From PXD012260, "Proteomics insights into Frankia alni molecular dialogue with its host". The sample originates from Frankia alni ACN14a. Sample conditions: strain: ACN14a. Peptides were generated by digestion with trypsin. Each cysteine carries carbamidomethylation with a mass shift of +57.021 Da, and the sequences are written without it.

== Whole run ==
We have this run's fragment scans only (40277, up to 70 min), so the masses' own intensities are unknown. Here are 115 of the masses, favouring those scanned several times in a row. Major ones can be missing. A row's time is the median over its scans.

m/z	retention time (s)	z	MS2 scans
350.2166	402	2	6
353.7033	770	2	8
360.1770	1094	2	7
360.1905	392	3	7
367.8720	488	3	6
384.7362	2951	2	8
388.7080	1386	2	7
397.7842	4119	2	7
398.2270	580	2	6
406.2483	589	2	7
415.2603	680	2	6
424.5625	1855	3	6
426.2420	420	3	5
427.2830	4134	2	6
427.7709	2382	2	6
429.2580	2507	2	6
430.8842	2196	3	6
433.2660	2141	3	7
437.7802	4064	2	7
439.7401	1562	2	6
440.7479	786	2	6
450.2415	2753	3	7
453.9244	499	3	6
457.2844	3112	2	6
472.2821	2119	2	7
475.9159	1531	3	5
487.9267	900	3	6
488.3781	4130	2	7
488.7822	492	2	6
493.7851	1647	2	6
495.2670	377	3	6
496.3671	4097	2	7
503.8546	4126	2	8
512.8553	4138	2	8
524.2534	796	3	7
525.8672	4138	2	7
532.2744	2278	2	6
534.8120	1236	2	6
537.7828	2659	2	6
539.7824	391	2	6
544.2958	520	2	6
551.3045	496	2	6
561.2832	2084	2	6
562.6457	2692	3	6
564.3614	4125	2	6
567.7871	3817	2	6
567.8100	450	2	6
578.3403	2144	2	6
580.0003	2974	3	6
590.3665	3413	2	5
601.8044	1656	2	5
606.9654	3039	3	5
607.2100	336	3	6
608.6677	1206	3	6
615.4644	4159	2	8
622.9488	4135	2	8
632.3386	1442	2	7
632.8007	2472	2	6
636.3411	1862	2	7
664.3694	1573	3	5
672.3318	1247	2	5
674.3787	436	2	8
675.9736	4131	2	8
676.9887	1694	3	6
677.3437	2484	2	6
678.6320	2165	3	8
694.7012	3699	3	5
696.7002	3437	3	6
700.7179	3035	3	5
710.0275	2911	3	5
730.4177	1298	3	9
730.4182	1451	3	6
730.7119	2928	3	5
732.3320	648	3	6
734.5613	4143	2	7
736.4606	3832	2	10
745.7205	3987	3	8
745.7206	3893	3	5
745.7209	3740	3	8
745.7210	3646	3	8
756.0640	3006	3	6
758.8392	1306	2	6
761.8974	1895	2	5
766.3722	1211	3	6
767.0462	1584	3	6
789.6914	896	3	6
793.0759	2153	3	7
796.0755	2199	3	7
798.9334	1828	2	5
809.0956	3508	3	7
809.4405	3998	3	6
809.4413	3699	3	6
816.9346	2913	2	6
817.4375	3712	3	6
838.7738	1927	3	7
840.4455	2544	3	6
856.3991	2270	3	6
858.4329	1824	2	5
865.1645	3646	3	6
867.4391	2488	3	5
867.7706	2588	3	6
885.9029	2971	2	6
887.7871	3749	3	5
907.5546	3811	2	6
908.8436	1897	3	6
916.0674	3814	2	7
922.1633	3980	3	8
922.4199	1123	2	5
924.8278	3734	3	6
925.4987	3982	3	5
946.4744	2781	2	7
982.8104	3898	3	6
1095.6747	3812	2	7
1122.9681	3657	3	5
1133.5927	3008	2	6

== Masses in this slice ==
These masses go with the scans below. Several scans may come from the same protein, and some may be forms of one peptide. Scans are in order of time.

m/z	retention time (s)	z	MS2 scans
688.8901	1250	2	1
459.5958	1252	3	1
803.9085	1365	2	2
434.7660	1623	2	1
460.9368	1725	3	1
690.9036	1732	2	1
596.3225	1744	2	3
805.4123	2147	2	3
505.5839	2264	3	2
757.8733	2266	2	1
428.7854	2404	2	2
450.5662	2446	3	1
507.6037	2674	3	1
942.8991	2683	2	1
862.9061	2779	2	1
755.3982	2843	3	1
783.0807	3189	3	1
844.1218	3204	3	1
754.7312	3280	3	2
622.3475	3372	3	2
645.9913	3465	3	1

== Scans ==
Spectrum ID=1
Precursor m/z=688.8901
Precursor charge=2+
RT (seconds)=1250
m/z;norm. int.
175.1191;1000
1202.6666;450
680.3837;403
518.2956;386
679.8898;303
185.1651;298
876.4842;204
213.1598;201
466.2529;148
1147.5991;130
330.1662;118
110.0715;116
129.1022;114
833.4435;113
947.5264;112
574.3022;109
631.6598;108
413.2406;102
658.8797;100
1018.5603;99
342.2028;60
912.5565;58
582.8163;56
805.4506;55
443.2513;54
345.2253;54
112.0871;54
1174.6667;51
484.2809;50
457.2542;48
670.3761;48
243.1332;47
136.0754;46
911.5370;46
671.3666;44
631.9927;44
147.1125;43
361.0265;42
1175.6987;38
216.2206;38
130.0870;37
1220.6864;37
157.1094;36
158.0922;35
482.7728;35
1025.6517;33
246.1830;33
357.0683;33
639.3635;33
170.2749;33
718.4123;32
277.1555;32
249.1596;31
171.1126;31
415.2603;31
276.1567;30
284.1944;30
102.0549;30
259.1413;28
Peptide: VIEAAASLRGPHR, 99%
Source protein: Arginine--tRNA ligase (argS, Q0RD93)
Peak annotations:
  102.05 Imm-E
  110.07 Imm-H
  112.09 Imm-R-NH3
  157.11 y1-H2O
  158.09 y1-NH3
  175.12 y1
  185.17 a2
  213.16 b2
  243.13 internal IE
  342.20 b3
  413.24 b4
  466.25 y4
  482.77 y9^2
  484.28 b5
  518.30 y10^2
  574.30 y11-NH3^2
  582.82 y11^2
  639.36 y12^2
  679.89 precursor-H2O^2
  680.38 precursor-NH3^2
  718.41 y6-NH3
  805.45 y7-NH3
  876.48 y8-NH3
  911.54 b9
  947.53 y9-NH3
  1018.56 y10-NH3
  1147.60 y11-NH3
  1174.67 a12
  1202.67 b12

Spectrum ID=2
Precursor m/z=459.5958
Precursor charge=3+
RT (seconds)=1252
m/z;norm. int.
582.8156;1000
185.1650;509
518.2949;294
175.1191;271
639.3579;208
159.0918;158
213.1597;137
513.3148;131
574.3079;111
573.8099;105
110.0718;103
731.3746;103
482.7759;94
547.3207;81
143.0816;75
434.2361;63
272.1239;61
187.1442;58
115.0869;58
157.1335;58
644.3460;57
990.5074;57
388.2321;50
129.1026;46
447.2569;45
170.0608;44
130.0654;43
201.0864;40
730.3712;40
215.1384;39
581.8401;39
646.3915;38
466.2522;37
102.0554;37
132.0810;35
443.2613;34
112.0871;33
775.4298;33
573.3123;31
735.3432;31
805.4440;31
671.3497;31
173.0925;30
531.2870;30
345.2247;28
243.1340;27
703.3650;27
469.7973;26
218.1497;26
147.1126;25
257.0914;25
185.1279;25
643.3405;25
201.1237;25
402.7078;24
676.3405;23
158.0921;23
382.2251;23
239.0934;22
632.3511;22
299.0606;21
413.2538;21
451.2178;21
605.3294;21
The same neutral mass as scan 1, in a different charge state and at about the same time. Shared peaks include scan 1's b2, y1, y4, y9^2, y10^2, y11^2 and y12^2.
Peptide: VIEAAASLRGPHR, 99%
Source protein: Arginine--tRNA ligase (argS, Q0RD93)
Peak annotations:
  102.06 Imm-E
  110.07 Imm-H
  112.09 Imm-R-NH3
  158.09 y1-NH3
  173.09 internal EA-CO
  175.12 y1
  185.17 a2
  201.09 internal EA
  201.12 internal SL
  213.16 b2
  215.14 internal IE-CO
  243.13 internal IE
  447.26 y8^2
  466.25 y4
  482.78 y9^2
  518.29 y10^2
  573.81 y11-H2O^2
  574.31 y11-NH3^2
  582.82 y11^2
  605.33 y5-NH3
  639.36 y12^2
  805.44 y7-NH3
Probable co-eluting peptide: AAEVLTASR/2 at m/z 459.25, with b2 143.08, b3 272.12, y4 434.24, y5 547.32, y6 646.39, y7 775.43

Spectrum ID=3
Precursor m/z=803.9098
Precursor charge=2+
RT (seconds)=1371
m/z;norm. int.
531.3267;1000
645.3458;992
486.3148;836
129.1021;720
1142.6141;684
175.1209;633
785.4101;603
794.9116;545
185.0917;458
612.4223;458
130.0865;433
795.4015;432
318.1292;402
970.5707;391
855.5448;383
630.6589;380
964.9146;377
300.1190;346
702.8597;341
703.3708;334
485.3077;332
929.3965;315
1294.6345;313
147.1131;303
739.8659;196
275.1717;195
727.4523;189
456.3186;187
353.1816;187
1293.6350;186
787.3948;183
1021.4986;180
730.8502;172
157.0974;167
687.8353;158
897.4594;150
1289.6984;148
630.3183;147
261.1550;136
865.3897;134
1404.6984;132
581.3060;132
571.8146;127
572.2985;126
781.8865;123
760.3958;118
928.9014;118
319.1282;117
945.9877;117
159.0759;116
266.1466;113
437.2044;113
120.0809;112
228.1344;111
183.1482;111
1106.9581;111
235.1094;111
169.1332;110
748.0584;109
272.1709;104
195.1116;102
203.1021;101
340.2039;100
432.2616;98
Peptide: TTDFGDDKDRPLVK, 99%
Source protein: Arginine--tRNA ligase (argS, Q0RD93)
Peak annotations:
  120.08 Imm-F
  129.10 y1-H2O
  130.09 y1-NH3
  147.11 y1
  185.09 b2-H2O
  203.10 b2
  300.12 b3-H2O
  318.13 b3
  456.32 y4
  571.81 y10^2
  612.42 y5
  645.35 y11^2
  702.86 y12^2
  727.45 y6
  730.85 b13^2
  794.91 precursor-H2O^2
  795.40 precursor-NH3^2
  855.54 y7
  970.57 y8
  1142.61 y10
  1289.70 y11
  1404.70 y12

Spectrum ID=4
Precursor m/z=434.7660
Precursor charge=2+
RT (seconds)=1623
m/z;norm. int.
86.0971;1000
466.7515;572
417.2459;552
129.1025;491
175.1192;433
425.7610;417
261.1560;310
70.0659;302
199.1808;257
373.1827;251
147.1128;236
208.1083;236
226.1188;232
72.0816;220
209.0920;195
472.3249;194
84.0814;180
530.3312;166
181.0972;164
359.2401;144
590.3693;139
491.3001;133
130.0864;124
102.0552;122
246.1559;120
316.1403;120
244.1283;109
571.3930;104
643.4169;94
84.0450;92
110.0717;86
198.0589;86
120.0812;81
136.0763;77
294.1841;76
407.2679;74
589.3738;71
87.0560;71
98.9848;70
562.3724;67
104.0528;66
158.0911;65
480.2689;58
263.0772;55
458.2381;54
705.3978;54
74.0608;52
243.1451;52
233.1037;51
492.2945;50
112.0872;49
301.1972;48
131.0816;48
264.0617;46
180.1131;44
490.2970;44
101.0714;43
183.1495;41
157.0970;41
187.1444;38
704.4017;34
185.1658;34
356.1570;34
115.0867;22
Peptide: QPLIGVNK, 99%
Source protein: methylmalonyl-CoA mutase (mutB, Q0RFZ8)
Peak annotations:
  70.07 Imm-P
  72.08 Imm-V
  84.05 Imm-Q-NH3
  84.08 Imm-K-NH3
  86.10 Imm-L/I
  87.06 Imm-N
  101.07 a1
  129.10 y1-H2O
  130.09 y1-NH3
  147.11 y1
  157.10 internal GV
  208.11 b2-H2O
  209.09 b2-NH3
  226.12 b2
  243.15 y2-H2O
  244.13 y2-NH3
  261.16 y2
  417.25 y4
  425.76 precursor-H2O^2
  491.30 b5-H2O
  530.33 y5
  590.37 b6-H2O
  643.42 y6
  705.40 b7-NH3

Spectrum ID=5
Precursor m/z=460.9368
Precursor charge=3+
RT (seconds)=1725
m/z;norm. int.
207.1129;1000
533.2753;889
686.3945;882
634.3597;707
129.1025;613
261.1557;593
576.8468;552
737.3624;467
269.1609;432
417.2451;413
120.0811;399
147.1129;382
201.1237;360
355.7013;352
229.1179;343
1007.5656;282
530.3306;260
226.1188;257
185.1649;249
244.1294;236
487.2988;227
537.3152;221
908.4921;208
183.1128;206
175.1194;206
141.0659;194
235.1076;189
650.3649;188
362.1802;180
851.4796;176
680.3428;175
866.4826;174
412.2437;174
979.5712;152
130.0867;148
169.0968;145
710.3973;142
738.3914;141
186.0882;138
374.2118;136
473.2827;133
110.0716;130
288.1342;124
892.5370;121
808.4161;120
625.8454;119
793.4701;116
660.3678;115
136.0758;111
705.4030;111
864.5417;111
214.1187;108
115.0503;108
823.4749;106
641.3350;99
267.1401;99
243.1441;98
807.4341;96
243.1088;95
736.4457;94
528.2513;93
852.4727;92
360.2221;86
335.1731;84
Compared with scan 4, the neutral mass is about 512.27 Da heavier. The peaks in common include scan 4's y1, y2, y4 and y5. Moved by the same mass: that scan's b2 to 738.39 (b7 here).
Peptide: IDAGRQPLIGVNK, 99%
Source protein: methylmalonyl-CoA mutase (mutB, Q0RFZ8)
Peak annotations:
  129.10 y1-H2O
  130.09 y1-NH3
  147.11 y1
  201.12 a2
  229.12 b2
  243.14 y2-H2O
  244.13 y2-NH3
  261.16 y2
  360.22 y3
  417.25 y4
  530.33 y5
  576.85 y11^2
  625.85 y12-NH3^2
  634.36 y12^2
  641.34 b6
  710.40 a7
  738.39 b7
  823.47 a8
  851.48 b8

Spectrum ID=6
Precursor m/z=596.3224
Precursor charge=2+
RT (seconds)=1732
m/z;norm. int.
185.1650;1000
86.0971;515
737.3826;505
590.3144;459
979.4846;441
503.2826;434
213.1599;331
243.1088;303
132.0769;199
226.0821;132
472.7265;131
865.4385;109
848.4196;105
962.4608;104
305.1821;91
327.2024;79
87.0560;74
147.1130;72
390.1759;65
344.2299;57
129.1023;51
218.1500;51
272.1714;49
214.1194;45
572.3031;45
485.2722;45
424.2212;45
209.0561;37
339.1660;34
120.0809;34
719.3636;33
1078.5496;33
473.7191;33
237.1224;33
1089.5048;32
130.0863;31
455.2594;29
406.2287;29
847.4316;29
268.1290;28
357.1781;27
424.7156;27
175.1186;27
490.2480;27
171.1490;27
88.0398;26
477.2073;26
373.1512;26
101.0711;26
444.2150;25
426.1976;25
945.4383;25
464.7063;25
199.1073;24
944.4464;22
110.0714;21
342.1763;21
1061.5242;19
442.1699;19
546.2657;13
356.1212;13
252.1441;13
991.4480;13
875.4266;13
Peptide: LVNQFSPTSAK, 99%
Source protein: methylmalonyl-CoA mutase (mutB, Q0RFZ8)
Peak annotations:
  86.10 Imm-L/I
  87.06 Imm-N
  101.07 Imm-Q
  120.08 Imm-F
  129.10 y1-H2O
  130.09 y1-NH3
  147.11 y1
  185.17 a2
  199.11 internal PT
  213.16 b2
  214.12 internal VN
  218.15 y2
  243.11 internal NQ
  252.14 y5^2
  305.18 y3
  327.20 b3
  342.18 internal VNQ
  357.18 internal PTSA
  390.18 internal NQF
  406.23 y4
  424.22 y8-H2O^2
  424.72 y8-NH3^2
  455.26 b4
  477.21 internal NQFS
  485.27 y5-H2O
  490.25 y9^2
  503.28 y5
  572.30 y6-H2O
  590.31 y6
  737.38 y7
  847.43 y8-H2O
  848.42 y8-NH3
  865.44 y8
  962.46 y9-NH3
  979.48 y9
  1061.52 y10-NH3
  1078.55 y10

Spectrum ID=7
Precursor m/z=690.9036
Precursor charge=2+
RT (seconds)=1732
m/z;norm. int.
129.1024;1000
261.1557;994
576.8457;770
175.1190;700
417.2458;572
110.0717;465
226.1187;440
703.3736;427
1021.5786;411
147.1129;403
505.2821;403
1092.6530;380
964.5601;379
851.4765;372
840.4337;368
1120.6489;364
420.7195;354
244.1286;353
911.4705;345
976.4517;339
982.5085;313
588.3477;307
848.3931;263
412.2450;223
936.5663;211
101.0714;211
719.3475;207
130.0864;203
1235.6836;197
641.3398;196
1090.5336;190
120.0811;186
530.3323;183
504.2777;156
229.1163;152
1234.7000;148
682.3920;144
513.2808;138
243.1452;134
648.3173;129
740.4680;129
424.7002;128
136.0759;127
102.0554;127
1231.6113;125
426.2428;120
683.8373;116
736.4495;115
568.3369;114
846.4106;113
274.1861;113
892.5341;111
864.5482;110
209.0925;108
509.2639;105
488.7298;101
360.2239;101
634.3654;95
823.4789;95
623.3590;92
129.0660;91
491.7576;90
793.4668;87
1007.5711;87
The same neutral mass as scan 5, in a different charge state and at about the same time. The peaks in common include that scan's b8, y1, y2, y3, y4, y5, y11^2 and y12^2.
Peptide: IDAGRQPLIGVNK, 99%
Source protein: methylmalonyl-CoA mutase (mutB, Q0RFZ8)
Peak annotations:
  101.07 Imm-Q
  129.10 y1-H2O
  130.09 y1-NH3
  147.11 y1
  229.12 b2
  243.15 y2-H2O
  244.13 y2-NH3
  261.16 y2
  360.22 y3
  417.25 y4
  426.24 b8^2
  513.28 b5
  530.33 y5
  568.34 y11-NH3^2
  576.85 y11^2
  634.37 y12^2
  641.34 b6
  682.39 precursor-NH3^2
  740.47 y7
  823.48 a8
  851.48 b8
  936.57 a9
  964.56 b9
  1021.58 b10
  1092.65 a11
  1120.65 b11
  1234.70 b12
Probable co-eluting peptide: TRASMTAEQLAAHDATLQR/3 at m/z 691.02, with y1 175.12, y5 588.35, b6 648.32, y6 703.37, b7 719.35, y7 840.43, b8 848.39, y8 911.47, b9 976.45, y9 982.51, b12 1231.61

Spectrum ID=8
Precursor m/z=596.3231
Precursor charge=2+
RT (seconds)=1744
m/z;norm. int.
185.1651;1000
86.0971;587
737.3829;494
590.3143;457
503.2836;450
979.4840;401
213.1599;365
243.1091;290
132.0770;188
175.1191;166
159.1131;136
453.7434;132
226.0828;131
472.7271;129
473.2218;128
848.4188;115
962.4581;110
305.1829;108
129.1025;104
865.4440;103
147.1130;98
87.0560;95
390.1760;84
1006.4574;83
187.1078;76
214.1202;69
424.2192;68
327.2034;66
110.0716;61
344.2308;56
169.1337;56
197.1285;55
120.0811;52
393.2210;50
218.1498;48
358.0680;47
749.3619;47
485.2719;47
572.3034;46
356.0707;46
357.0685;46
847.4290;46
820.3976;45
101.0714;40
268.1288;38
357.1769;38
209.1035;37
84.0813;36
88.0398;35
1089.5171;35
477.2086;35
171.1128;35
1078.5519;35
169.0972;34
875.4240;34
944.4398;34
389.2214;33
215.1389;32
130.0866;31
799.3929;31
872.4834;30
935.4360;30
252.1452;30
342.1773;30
Same precursor as scan 6 and at about the same time. The peaks in common include that scan's y3, y5, y5^2, y6, y7, y8, y9 and y10.
Peptide: LVNQFSPTSAK, 99%
Source protein: methylmalonyl-CoA mutase (mutB, Q0RFZ8)
Peak annotations:
  84.08 Imm-K-NH3
  86.10 Imm-L/I
  87.06 Imm-N
  101.07 Imm-Q
  120.08 Imm-F
  129.10 y1-H2O
  130.09 y1-NH3
  147.11 y1
  185.17 a2
  213.16 b2
  214.12 internal VN
  218.15 y2
  243.11 internal NQ
  252.15 y5^2
  305.18 y3
  327.20 b3
  342.18 internal VNQ
  357.18 internal PTSA
  390.18 internal NQF
  424.22 y8-H2O^2
  477.21 internal NQFS
  485.27 y5-H2O
  503.28 y5
  572.30 y6-H2O
  590.31 y6
  737.38 y7
  847.43 y8-H2O
  848.42 y8-NH3
  865.44 y8
  962.46 y9-NH3
  979.48 y9
  1078.55 y10

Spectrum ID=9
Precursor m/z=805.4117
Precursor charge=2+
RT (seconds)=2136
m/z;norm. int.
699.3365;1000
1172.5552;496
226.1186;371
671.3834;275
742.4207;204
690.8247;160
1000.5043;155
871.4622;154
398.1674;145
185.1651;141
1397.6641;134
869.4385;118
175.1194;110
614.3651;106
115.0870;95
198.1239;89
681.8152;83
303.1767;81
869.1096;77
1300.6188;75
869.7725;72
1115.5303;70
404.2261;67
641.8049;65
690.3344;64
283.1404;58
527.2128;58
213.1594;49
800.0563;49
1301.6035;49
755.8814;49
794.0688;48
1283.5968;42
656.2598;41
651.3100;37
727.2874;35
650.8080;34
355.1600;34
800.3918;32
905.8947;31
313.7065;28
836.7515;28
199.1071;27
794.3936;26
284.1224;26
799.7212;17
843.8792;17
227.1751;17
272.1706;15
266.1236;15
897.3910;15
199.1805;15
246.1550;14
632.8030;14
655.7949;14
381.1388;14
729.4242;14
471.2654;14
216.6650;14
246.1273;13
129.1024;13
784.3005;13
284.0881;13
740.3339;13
Peptide: VLPQGDEEAGPLTGAR, 99%
Source protein: Arginine--tRNA ligase (argS, Q0RD93)
Peak annotations:
  175.12 y1
  185.17 a2
  198.12 internal PQ-CO
  213.16 b2
  226.12 internal PQ
  246.16 y2
  283.14 internal PQG
  303.18 y3
  355.16 internal EAGP
  398.17 internal PQGD
  404.23 y4
  527.21 internal PQGDE
  614.37 y6
  641.80 y13-H2O^2
  650.81 y13^2
  651.31 y13^2 M+1
  671.38 y7
  690.33 y14-H2O^2
  690.82 y14-NH3^2
  699.34 y14^2
  742.42 y8
  755.88 y15^2
  871.46 y9
  1000.50 y10
  1115.53 y11
  1172.56 y12
  1283.60 y13-NH3
  1300.62 y13
  1397.66 y14

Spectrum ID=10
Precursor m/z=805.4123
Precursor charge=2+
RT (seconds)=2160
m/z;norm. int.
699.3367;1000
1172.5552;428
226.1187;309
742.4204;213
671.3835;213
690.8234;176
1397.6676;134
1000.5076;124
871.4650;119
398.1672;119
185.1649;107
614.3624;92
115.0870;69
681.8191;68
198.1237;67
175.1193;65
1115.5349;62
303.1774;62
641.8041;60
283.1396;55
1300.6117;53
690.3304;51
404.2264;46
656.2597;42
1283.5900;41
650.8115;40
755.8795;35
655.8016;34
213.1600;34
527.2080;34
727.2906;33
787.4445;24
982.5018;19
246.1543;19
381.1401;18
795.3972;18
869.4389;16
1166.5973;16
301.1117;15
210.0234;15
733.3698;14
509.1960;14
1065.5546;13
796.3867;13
Same precursor as scan 9 and at about the same time. Shared peaks include scan 9's y10, y11, y12, y13, y13^2, y14, y14^2 and y15^2.
Peptide: VLPQGDEEAGPLTGAR, 99%
Source protein: Arginine--tRNA ligase (argS, Q0RD93)
Peak annotations:
  175.12 y1
  185.16 a2
  198.12 internal PQ-CO
  213.16 b2
  226.12 internal PQ
  246.15 y2
  283.14 internal PQG
  303.18 y3
  398.17 internal PQGD
  404.23 y4
  527.21 internal PQGDE
  614.36 y6
  641.80 y13-H2O^2
  650.81 y13^2
  671.38 y7
  690.33 y14-H2O^2
  690.82 y14-NH3^2
  699.34 y14^2
  742.42 y8
  755.88 y15^2
  871.47 y9
  982.50 y10-H2O
  1000.51 y10
  1115.53 y11
  1172.56 y12
  1283.59 y13-NH3
  1300.61 y13
  1397.67 y14

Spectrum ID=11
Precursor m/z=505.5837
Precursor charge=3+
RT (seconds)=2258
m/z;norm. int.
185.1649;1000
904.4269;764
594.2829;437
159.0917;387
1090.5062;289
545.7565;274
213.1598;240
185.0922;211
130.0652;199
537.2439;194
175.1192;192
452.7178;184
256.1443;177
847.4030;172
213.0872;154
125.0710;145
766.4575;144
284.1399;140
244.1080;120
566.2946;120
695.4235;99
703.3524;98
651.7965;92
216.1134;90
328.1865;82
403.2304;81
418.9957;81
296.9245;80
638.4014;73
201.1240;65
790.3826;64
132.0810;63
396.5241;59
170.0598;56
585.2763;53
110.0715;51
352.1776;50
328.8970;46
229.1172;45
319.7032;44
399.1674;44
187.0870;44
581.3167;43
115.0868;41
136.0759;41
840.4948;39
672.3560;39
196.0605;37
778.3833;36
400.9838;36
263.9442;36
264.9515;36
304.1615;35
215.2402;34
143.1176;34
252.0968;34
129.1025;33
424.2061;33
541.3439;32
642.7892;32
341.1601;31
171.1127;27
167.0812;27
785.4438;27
Peptide: VIDPWGGSHYVER, 99%
Source protein: methylmalonyl-CoA mutase (mutB, Q0RFZ8)
Peak annotations:
  110.07 Imm-H
  136.08 Imm-Y
  159.09 Imm-W
  175.12 y1
  185.09 internal DP-CO
  185.16 a2
  201.12 internal ID-CO
  213.09 internal DP
  213.16 b2
  216.11 internal WG-CO
  229.12 internal ID
  244.11 internal WG
  256.14 internal PW-CO
  284.14 internal PW
  304.16 y2
  328.19 b3
  341.16 internal PWG
  352.18 y5^2
  396.52 y10^3
  399.17 internal DPW
  403.23 y3
  424.21 y7^2
  452.72 y8^2
  537.24 y9-NH3^2
  545.76 y9^2
  566.29 y4
  585.28 y10-H2O^2
  594.28 y10^2
  642.79 y11-H2O^2
  651.80 y11^2
  703.35 y5
  790.38 y6
  847.40 y7
  904.43 y8
  1090.51 y9

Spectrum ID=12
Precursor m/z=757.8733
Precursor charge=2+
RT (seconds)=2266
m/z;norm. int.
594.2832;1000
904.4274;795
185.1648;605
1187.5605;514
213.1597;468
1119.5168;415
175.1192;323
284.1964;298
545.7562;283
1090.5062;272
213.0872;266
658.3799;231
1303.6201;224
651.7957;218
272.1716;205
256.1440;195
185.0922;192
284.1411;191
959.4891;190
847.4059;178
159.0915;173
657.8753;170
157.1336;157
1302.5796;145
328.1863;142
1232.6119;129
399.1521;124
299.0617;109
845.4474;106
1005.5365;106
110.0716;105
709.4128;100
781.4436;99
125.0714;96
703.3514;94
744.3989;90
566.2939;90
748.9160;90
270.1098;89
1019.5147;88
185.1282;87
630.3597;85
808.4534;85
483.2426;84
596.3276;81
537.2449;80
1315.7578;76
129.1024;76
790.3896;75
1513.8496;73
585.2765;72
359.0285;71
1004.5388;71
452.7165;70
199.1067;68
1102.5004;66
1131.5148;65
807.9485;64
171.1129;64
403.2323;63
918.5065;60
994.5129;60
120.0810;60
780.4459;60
Same neutral mass as scan 11, in a different charge state and at about the same time. Recurring here: that scan's y6, y7, y8, y8^2, y9, y9^2, y10^2 and y11^2.
Peptide: VIDPWGGSHYVER, 99%
Source protein: methylmalonyl-CoA mutase (mutB, Q0RFZ8)
Peak annotations:
  110.07 Imm-H
  159.09 Imm-W
  175.12 y1
  185.09 internal DP-CO
  185.16 a2
  213.09 internal DP
  213.16 b2
  256.14 internal PW-CO
  284.14 internal PW
  328.19 b3
  403.23 y3
  452.72 y8^2
  537.24 y9-NH3^2
  545.76 y9^2
  566.29 y4
  585.28 y10-H2O^2
  594.28 y10^2
  651.80 y11^2
  703.35 y5
  790.39 y6
  847.41 y7
  904.43 y8
  1090.51 y9
  1187.56 y10
  1302.58 y11
Probable co-eluting peptide: VLAICNTNGSTIPR/2 at m/z 758.41, with y2 272.17, b3 284.20, y6 630.36, y7 744.40, y8 845.45, y9 959.49, y10 1119.52, y11 1232.61

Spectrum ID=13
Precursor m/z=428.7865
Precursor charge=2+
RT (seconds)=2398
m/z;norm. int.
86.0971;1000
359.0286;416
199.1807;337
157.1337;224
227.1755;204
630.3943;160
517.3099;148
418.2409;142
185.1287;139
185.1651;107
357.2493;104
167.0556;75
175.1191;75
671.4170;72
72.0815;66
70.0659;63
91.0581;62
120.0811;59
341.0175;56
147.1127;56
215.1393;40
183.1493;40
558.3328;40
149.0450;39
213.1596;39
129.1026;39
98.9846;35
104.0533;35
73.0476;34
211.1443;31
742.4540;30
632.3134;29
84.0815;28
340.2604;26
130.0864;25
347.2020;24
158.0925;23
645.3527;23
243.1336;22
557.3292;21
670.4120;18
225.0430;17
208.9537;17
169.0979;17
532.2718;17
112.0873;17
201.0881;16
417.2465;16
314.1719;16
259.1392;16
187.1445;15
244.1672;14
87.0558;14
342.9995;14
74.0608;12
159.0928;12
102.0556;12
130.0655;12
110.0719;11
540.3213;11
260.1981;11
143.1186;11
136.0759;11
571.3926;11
Peptide: LLLVAATR, 65% or LLIVAATR, 35%
Source protein: Arginine--tRNA ligase (argS, Q0RD93)
Peak annotations (best match):
  72.08 Imm-V
  74.06 Imm-T
  86.10 Imm-L/I
  112.09 Imm-R-NH3
  158.09 y1-NH3
  175.12 y1
  185.17 internal LV-CO
  199.18 a2
  213.16 internal LV
  227.18 b2
  259.14 y2-NH3
  340.26 b3
  347.20 y3
  418.24 y4
  517.31 y5
  630.39 y6

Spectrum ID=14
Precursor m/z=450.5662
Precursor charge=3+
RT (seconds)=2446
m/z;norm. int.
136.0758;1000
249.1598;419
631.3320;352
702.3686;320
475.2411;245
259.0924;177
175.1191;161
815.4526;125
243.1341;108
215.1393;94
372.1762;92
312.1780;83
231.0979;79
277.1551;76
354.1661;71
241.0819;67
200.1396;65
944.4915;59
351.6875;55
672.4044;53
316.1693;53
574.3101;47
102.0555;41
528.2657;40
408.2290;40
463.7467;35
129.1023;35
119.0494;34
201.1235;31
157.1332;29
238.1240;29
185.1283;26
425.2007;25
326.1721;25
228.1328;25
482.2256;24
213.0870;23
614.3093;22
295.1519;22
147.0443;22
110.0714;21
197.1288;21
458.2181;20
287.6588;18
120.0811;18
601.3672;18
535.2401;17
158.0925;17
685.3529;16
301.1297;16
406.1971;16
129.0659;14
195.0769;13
Peptide: YLEELAGVYHR, 99%
Source protein: Arginine--tRNA ligase (argS, Q0RD93)
Peak annotations:
  102.06 Imm-E
  110.07 Imm-H
  129.07 internal AG
  136.08 Imm-Y
  157.13 internal LA-CO
  158.09 y1-NH3
  175.12 y1
  185.13 internal LA
  215.14 internal LE-CO
  228.13 internal AGV
  231.10 internal EE-CO
  238.12 y3^2
  241.08 internal EE-H2O
  243.13 internal LE
  249.16 a2
  259.09 internal EE
  277.16 b2
  287.66 y4^2
  295.15 y2-NH3
  301.13 internal YH
  312.18 y2
  316.17 y5^2
  351.69 y6^2
  354.17 internal LEE-H2O
  372.18 internal LEE
  406.20 b3
  408.23 y7^2
  458.22 y3-NH3
  463.75 y8-H2O^2
  475.24 y3
  528.27 y9-H2O^2
  535.24 b4
  574.31 y4
  614.31 y5-NH3
  631.33 y5
  702.37 y6
  815.45 y7
  944.49 y8

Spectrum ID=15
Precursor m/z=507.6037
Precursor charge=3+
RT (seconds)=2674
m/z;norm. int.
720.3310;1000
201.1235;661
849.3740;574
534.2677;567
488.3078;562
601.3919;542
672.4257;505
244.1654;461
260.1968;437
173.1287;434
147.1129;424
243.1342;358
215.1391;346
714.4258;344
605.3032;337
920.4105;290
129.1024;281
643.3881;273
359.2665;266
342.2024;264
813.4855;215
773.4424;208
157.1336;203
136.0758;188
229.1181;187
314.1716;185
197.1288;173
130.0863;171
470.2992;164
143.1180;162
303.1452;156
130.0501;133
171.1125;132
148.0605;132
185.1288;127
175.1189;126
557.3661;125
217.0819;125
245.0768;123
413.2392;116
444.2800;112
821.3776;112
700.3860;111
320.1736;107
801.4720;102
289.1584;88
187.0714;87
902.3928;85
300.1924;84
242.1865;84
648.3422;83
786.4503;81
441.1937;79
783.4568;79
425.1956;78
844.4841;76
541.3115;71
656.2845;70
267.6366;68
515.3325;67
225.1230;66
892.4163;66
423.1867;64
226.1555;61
Peptide: YRVDADEAIEVLK, 99%
Source protein: methylmalonyl-CoA mutase (mutB, Q0RFZ8)
Peak annotations:
  129.10 y1-H2O
  130.09 y1-NH3
  136.08 Imm-Y
  147.11 y1
  157.13 internal AI-CO
  185.13 internal AI
  187.07 internal DA
  215.14 internal IE-CO
  217.08 internal DE-CO
  225.12 internal IE-H2O
  229.12 internal EV
  242.19 y2-H2O
  243.13 internal IE
  245.08 internal DE
  260.20 y2
  267.64 b4^2
  303.15 b2-NH3
  314.17 internal EAI
  320.17 b2
  342.20 internal IEV
  359.27 y3
  413.24 internal AIEV
  470.30 y4-H2O
  488.31 y4
  534.27 b4
  601.39 y5
  605.30 b5
  672.43 y6
  720.33 b6
  783.46 y7-H2O
  801.47 y7
  821.38 a7
  849.37 b7
  892.42 a8
  902.39 b8-H2O
  920.41 b8
Probable co-eluting peptide: SLVAGAGGLLR/2 at m/z 507.31, with y1 175.12, b2 201.12, b3 300.19, y5 515.33, y7 643.39, y8 714.43

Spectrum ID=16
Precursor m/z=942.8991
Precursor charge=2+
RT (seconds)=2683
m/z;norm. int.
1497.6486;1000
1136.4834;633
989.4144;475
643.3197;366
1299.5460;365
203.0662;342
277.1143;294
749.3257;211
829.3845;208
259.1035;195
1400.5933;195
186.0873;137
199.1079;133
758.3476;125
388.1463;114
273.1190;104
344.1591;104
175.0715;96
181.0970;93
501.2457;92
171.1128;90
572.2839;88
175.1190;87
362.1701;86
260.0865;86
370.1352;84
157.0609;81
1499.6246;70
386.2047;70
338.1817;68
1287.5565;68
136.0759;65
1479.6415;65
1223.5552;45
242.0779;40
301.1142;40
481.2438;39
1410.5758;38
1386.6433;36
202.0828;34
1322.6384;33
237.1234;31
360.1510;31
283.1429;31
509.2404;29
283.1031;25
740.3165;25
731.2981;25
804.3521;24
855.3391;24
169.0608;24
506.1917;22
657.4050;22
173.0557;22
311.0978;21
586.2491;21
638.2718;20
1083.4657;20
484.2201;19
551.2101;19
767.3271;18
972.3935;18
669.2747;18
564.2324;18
Peptide: SDGQPTYFCADAAYYR, 99%
Source protein: Arginine--tRNA ligase (argS, Q0RD93)
Peak annotations:
  136.08 Imm-Y
  171.11 internal PT-CO
  173.06 internal DG
  175.07 a2
  175.12 y1
  181.10 internal PT-H2O
  186.09 internal GQ
  199.11 internal PT
  203.07 b2
  242.08 b3-H2O
  260.09 b3
  301.11 internal DGQ
  338.18 y2
  344.16 internal PTY-H2O
  360.15 a4
  362.17 internal PTY
  370.14 b4-H2O
  388.15 b4
  484.22 y3-NH3
  501.25 y3
  509.24 internal PTYF
  572.28 y4
  586.25 b6
  643.32 y5
  669.27 internal PTYFC
  731.30 b7-H2O
  740.32 y12-H2O^2
  749.33 y12^2
  758.35 y6
  804.35 y13-H2O^2
  829.38 y7
  972.39 y8-NH3
  989.41 y8
  1136.48 y9
  1299.55 y10
  1400.59 y11
  1479.64 y12-H2O
  1497.65 y12

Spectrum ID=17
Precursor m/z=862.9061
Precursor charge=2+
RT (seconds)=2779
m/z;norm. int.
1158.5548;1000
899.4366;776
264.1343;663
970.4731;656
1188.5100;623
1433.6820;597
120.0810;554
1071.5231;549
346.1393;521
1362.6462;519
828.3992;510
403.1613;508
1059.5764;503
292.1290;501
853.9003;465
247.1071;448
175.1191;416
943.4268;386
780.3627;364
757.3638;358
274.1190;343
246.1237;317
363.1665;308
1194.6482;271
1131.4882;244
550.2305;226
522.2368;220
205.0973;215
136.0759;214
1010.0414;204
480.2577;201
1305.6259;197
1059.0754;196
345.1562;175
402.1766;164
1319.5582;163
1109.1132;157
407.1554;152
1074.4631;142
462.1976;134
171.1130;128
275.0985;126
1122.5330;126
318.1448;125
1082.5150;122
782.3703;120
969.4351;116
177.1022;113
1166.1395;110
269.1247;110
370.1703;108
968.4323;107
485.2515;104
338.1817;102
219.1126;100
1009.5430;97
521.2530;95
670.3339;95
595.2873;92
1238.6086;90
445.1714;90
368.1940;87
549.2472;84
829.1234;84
Peptide: QYAGFSTAAASNAFYR, 99%
Source protein: methylmalonyl-CoA mutase (mutB, Q0RFZ8)
Peak annotations:
  120.08 Imm-F
  136.08 Imm-Y
  175.12 y1
  219.11 internal AF
  264.13 a2
  274.12 b2-H2O
  292.13 b2
  338.18 y2
  345.16 b3-H2O
  346.14 b3-NH3
  363.17 b3
  402.18 b4-H2O
  403.16 b4-NH3
  485.25 y3
  549.25 b5-H2O
  550.23 b5-NH3
  670.33 y5
  757.36 y6
  828.40 y7
  853.90 precursor-H2O^2
  899.44 y8
  970.47 y9
  1071.52 y10
  1158.55 y11
  1305.63 y12
  1362.65 y13
  1433.68 y14
Probable co-eluting peptide: FGSDMGGMYGQDFSAR/2 at m/z 863.35, with b2 205.10, b4 407.16, y4 480.26, y5 595.29, y7 780.36, y8 943.43, y9 1074.46, y10 1131.49, y11 1188.51, y12 1319.56

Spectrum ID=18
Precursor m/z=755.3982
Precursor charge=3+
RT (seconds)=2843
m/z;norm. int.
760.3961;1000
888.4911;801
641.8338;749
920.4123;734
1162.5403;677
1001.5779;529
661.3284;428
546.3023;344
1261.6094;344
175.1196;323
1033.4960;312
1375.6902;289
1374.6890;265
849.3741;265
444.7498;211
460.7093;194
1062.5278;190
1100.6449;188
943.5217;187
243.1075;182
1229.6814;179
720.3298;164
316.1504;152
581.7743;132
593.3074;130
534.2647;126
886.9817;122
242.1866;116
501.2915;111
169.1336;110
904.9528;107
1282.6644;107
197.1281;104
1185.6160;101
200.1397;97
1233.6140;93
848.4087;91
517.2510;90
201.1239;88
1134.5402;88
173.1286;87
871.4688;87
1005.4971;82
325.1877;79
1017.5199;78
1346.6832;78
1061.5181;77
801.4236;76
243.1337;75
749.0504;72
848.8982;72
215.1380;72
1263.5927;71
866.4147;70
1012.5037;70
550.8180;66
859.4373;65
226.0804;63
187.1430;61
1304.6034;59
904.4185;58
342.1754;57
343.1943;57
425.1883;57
Peptide: YRVDADEAIEVLKVDNSAVR at M+2, 99%
Source protein: methylmalonyl-CoA mutase (mutB, Q0RFZ8)
Peak annotations:
  175.12 y1
  215.14 internal IE-CO
  242.19 internal LK
  243.13 internal IE
  425.19 b7^2
  444.75 y8^2
  460.71 b8^2
  501.29 y9^2
  517.25 b9^2
  534.26 b4
  546.30 y5
  581.77 b10^2
  661.33 y6
  720.33 b6
  749.05 precursor-NH3^3
  760.40 y7
  801.42 b14^2
  849.37 b7
  871.47 y8-NH3
  888.49 y8
  920.41 b8
  1001.58 y9
  1005.50 a9
  1033.50 b9
  1100.64 y10
  1134.54 a10
  1162.54 b10
  1229.68 y11
  1233.61 a11
  1261.61 b11
  1374.69 b12
  1375.69 b12 M+1

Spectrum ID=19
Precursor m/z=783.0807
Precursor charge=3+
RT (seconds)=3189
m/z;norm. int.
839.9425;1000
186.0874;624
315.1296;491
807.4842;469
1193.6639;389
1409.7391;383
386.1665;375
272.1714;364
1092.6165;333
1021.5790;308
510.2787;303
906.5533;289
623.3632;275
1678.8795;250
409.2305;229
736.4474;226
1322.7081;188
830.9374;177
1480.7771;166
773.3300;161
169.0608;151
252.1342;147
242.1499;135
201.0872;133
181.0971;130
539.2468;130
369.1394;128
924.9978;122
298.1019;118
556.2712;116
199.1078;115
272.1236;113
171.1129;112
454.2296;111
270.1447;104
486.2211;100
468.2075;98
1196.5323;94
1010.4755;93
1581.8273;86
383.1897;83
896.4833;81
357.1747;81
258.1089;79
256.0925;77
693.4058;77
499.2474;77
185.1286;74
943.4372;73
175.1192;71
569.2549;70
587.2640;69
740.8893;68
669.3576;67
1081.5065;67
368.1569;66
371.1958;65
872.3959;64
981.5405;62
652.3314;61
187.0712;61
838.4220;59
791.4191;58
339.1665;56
Peptide: NAEALGLPTASETADVALLTHPR, 99%
Source protein: Arginine--tRNA ligase (argS, Q0RD93)
Peak annotations:
  169.06 b2-NH3
  171.11 internal LG
  175.12 y1
  181.10 internal PT-H2O
  185.13 internal AL
  186.09 b2
  199.11 internal PT
  201.09 internal AE
  242.15 internal ALG
  252.13 internal PTA-H2O
  270.14 internal PTA
  272.12 internal AEA
  272.17 y2
  298.10 b3-NH3
  315.13 b3
  357.17 internal PTAS
  368.16 b4-H2O
  369.14 b4-NH3
  386.17 b4
  409.23 y3
  499.25 b5
  510.28 y4
  539.25 b6-NH3
  556.27 b6
  587.26 internal PTASET
  623.36 y5
  652.33 b7-NH3
  669.36 b7
  736.45 y6
  740.89 y14^2
  791.42 y15^2
  807.48 y7
  830.94 y16-H2O^2
  839.94 y16^2
  896.48 y17^2
  906.55 y8
  925.00 y18^2
  981.54 y19^2
  1021.58 y9
  1092.62 y10
  1193.66 y11
  1322.71 y12
  1409.74 y13
  1480.78 y14
  1581.83 y15
  1678.88 y16
Probable co-eluting peptide: DAALDAGDFAAATAMR/2 at m/z 783.86, with b2 187.07, b3 258.11, b4 371.20, b5 486.22, y8 838.42, y10 1010.48, y11 1081.51, y12 1196.53

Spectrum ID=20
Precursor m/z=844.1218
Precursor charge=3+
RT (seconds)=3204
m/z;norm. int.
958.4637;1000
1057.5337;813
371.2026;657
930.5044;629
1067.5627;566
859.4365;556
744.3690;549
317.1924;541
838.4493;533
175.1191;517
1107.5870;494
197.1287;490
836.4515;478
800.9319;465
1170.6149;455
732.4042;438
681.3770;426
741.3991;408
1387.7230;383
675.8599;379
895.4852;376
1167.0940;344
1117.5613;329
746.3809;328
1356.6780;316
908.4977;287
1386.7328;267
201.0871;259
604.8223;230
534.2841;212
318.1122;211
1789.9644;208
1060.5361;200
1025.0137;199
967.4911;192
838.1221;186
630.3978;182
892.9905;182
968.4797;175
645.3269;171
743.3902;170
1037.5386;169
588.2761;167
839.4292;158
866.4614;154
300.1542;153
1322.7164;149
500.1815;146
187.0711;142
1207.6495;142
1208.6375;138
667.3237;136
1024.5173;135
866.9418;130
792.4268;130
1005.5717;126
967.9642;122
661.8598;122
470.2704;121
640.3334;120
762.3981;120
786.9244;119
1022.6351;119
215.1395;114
Peptide: LRAERDPAAVEAALHALTAAADAAR, 99%
Source protein: methylmalonyl-CoA mutase (mutB, Q0RFZ8)
Peak annotations:
  175.12 y1
  187.07 internal AD
  197.13 internal LT-H2O
  201.09 internal AE
  215.14 internal LT
  300.15 internal AVE
  317.19 y3
  371.20 b6^2
  470.27 b4
  534.28 y11^2
  604.82 b11^2
  640.33 b12^2
  645.33 y7
  661.86 y14^2
  675.86 b13^2
  732.40 b14^2
  741.40 b6
  746.38 y8
  792.43 b15-NH3^2
  800.93 b15^2
  836.45 b16^2
  838.12 precursor-H2O^3
  838.45 b7
  892.99 b17^2
  895.49 y19^2
  930.50 y10
  1067.56 y11
  1107.59 b22^2
  1208.64 b11
  1322.72 y14
  1789.96 y19

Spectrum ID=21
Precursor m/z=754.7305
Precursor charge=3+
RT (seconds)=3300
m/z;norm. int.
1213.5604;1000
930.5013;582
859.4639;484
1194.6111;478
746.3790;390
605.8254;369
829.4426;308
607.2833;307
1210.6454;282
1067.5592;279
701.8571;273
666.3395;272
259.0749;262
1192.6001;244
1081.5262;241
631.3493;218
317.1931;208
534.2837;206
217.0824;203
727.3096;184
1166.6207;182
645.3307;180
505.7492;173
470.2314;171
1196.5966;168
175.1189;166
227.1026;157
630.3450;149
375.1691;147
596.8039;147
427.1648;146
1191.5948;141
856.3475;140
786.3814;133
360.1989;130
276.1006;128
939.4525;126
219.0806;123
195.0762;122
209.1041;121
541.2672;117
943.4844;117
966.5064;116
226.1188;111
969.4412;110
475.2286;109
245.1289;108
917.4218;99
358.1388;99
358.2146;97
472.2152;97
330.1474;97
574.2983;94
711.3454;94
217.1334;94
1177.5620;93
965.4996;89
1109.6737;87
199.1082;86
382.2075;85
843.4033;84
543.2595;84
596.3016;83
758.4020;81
Peptide: AERDPAAVEAALHALTAAADAAR at M+1, 99%
Source protein: methylmalonyl-CoA mutase (mutB, Q0RFZ8)
Peak annotations:
  175.12 y1
  317.19 y3
  470.23 b9^2
  472.22 b4
  505.75 b10^2
  534.28 y11^2
  541.27 b11^2
  574.30 y6
  645.33 y7
  666.34 b13^2
  701.86 b14^2
  711.35 b7
  746.38 y8
  758.40 b15^2
  859.46 y9
  930.50 y10
  939.45 b9
  1067.56 y11
  1081.53 b11
  1166.62 a12
  1194.61 b12

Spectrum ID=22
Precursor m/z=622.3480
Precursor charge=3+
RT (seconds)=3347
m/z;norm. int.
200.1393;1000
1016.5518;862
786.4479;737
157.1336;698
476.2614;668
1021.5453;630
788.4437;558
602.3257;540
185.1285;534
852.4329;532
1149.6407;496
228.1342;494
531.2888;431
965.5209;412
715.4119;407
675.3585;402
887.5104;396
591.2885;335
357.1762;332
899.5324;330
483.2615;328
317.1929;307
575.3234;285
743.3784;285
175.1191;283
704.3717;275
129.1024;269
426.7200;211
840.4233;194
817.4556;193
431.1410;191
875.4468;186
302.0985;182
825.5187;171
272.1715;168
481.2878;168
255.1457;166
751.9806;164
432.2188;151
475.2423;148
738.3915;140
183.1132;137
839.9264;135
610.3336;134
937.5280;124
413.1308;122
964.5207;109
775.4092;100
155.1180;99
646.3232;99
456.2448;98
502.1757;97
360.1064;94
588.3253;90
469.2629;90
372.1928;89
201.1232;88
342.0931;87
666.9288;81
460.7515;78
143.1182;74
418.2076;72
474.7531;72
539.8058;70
Peptide: RGPGLEQNLLALAVDAAR at M+1, 90%
Source protein: methylmalonyl-CoA mutase (mutB, Q0RFZ8)
Peak annotations:
  175.12 y1
  317.19 y3
  357.18 internal AVDA
  418.21 b8-NH3^2
  426.72 b8^2
  432.22 y4
  474.75 b9-NH3^2
  481.29 b5
  483.26 b9^2
  531.29 y5
  539.81 b10^2
  575.32 b11^2
  602.33 y6
  610.33 b6
  715.41 y7
  738.39 b7
  786.45 y8
  817.46 y16-NH3^2
  852.43 b8
  899.53 y9
  937.53 a9
  965.52 b9
  1149.64 b11

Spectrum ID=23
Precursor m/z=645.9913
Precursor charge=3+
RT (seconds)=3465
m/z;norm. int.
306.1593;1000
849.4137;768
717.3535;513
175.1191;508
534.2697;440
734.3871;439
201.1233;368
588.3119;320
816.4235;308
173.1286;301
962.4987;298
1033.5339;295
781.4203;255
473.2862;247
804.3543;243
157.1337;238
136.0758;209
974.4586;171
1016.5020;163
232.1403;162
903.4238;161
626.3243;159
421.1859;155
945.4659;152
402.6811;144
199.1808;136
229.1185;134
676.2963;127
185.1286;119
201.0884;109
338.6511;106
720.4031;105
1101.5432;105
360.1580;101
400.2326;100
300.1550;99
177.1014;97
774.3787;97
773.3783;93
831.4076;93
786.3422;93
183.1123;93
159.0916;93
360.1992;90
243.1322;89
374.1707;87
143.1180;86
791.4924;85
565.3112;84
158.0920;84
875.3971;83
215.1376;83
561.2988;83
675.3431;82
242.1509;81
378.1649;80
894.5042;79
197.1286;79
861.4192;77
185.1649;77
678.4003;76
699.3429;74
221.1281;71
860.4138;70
Peptide: VTGDVGM[Oxidation]AGVAIDSILDMR, 99%
Source protein: methylmalonyl-CoA mutase (mutB, Q0RFZ8)
Peak annotations:
  157.13 internal AI-CO
  158.09 y1-NH3
  173.13 a2
  175.12 y1
  183.11 b2-H2O
  185.13 internal AI
  201.12 b2
  229.12 internal ID
  300.16 internal AID
  306.16 y2
  360.16 internal LDM
  421.19 y3
  534.27 y4
  676.30 b7
  717.35 y6-NH3
  734.39 y6
  786.34 b9-H2O
  804.35 b9
  831.41 y7-H2O
  849.41 y7
  903.42 b10
  945.47 y8-NH3
  962.50 y8
  974.46 b11
  1016.50 y9-NH3
  1033.53 y9
Probable co-eluting peptide: FTEIVSLEAEVEDLQGR/3 at m/z 645.66, with y2 232.14, y3 360.20, b3 378.16, y4 473.29, y5 588.31, y7 816.42

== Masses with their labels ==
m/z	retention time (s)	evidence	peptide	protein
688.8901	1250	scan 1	VIEAAASLRGPHR	argS
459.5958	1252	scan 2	VIEAAASLRGPHR	argS
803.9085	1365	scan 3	TTDFGDDKDRPLVK	argS
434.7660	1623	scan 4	QPLIGVNK	mutB
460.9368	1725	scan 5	IDAGRQPLIGVNK	mutB
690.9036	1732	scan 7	IDAGRQPLIGVNK	mutB
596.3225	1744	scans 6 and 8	LVNQFSPTSAK	mutB
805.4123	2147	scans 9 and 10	VLPQGDEEAGPLTGAR	argS
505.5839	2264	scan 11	VIDPWGGSHYVER	mutB
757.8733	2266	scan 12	VIDPWGGSHYVER	mutB
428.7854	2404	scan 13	LLLVAATR (I or L uncertain)	argS
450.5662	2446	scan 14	YLEELAGVYHR	argS
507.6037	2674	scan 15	YRVDADEAIEVLK	mutB
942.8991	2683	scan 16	SDGQPTYFCADAAYYR	argS
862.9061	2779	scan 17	QYAGFSTAAASNAFYR	mutB
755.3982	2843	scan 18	YRVDADEAIEVLKVDNSAVR at M+2	mutB
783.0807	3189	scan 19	NAEALGLPTASETADVALLTHPR	argS
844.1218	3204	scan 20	LRAERDPAAVEAALHALTAAADAAR	mutB
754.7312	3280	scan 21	AERDPAAVEAALHALTAAADAAR at M+1	mutB
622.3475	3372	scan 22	RGPGLEQNLLALAVDAAR at M+1	mutB
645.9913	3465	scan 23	VTGDVGM[Oxidation]AGVAIDSILDMR	mutB

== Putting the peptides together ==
- Scans 1, 2, 3, 9, 10, 13, 14, 16 and 19: 7 peptides of Arginine--tRNA ligase (argS, Q0RD93). These scans cover residues 287-316, 442-464, 478-490, 494-504 and 511-534 of its 552 residues.
- Scans 4, 5, 6, 7, 8, 11, 12, 15, 17, 18, 20, 21, 22 and 23: 11 peptides of methylmalonyl-CoA mutase (mutB, Q0RFZ8). These scans cover residues 84-99, 128-146, 307-317, 395-407, 453-485, 495-519 and 523-540 of its 731 residues.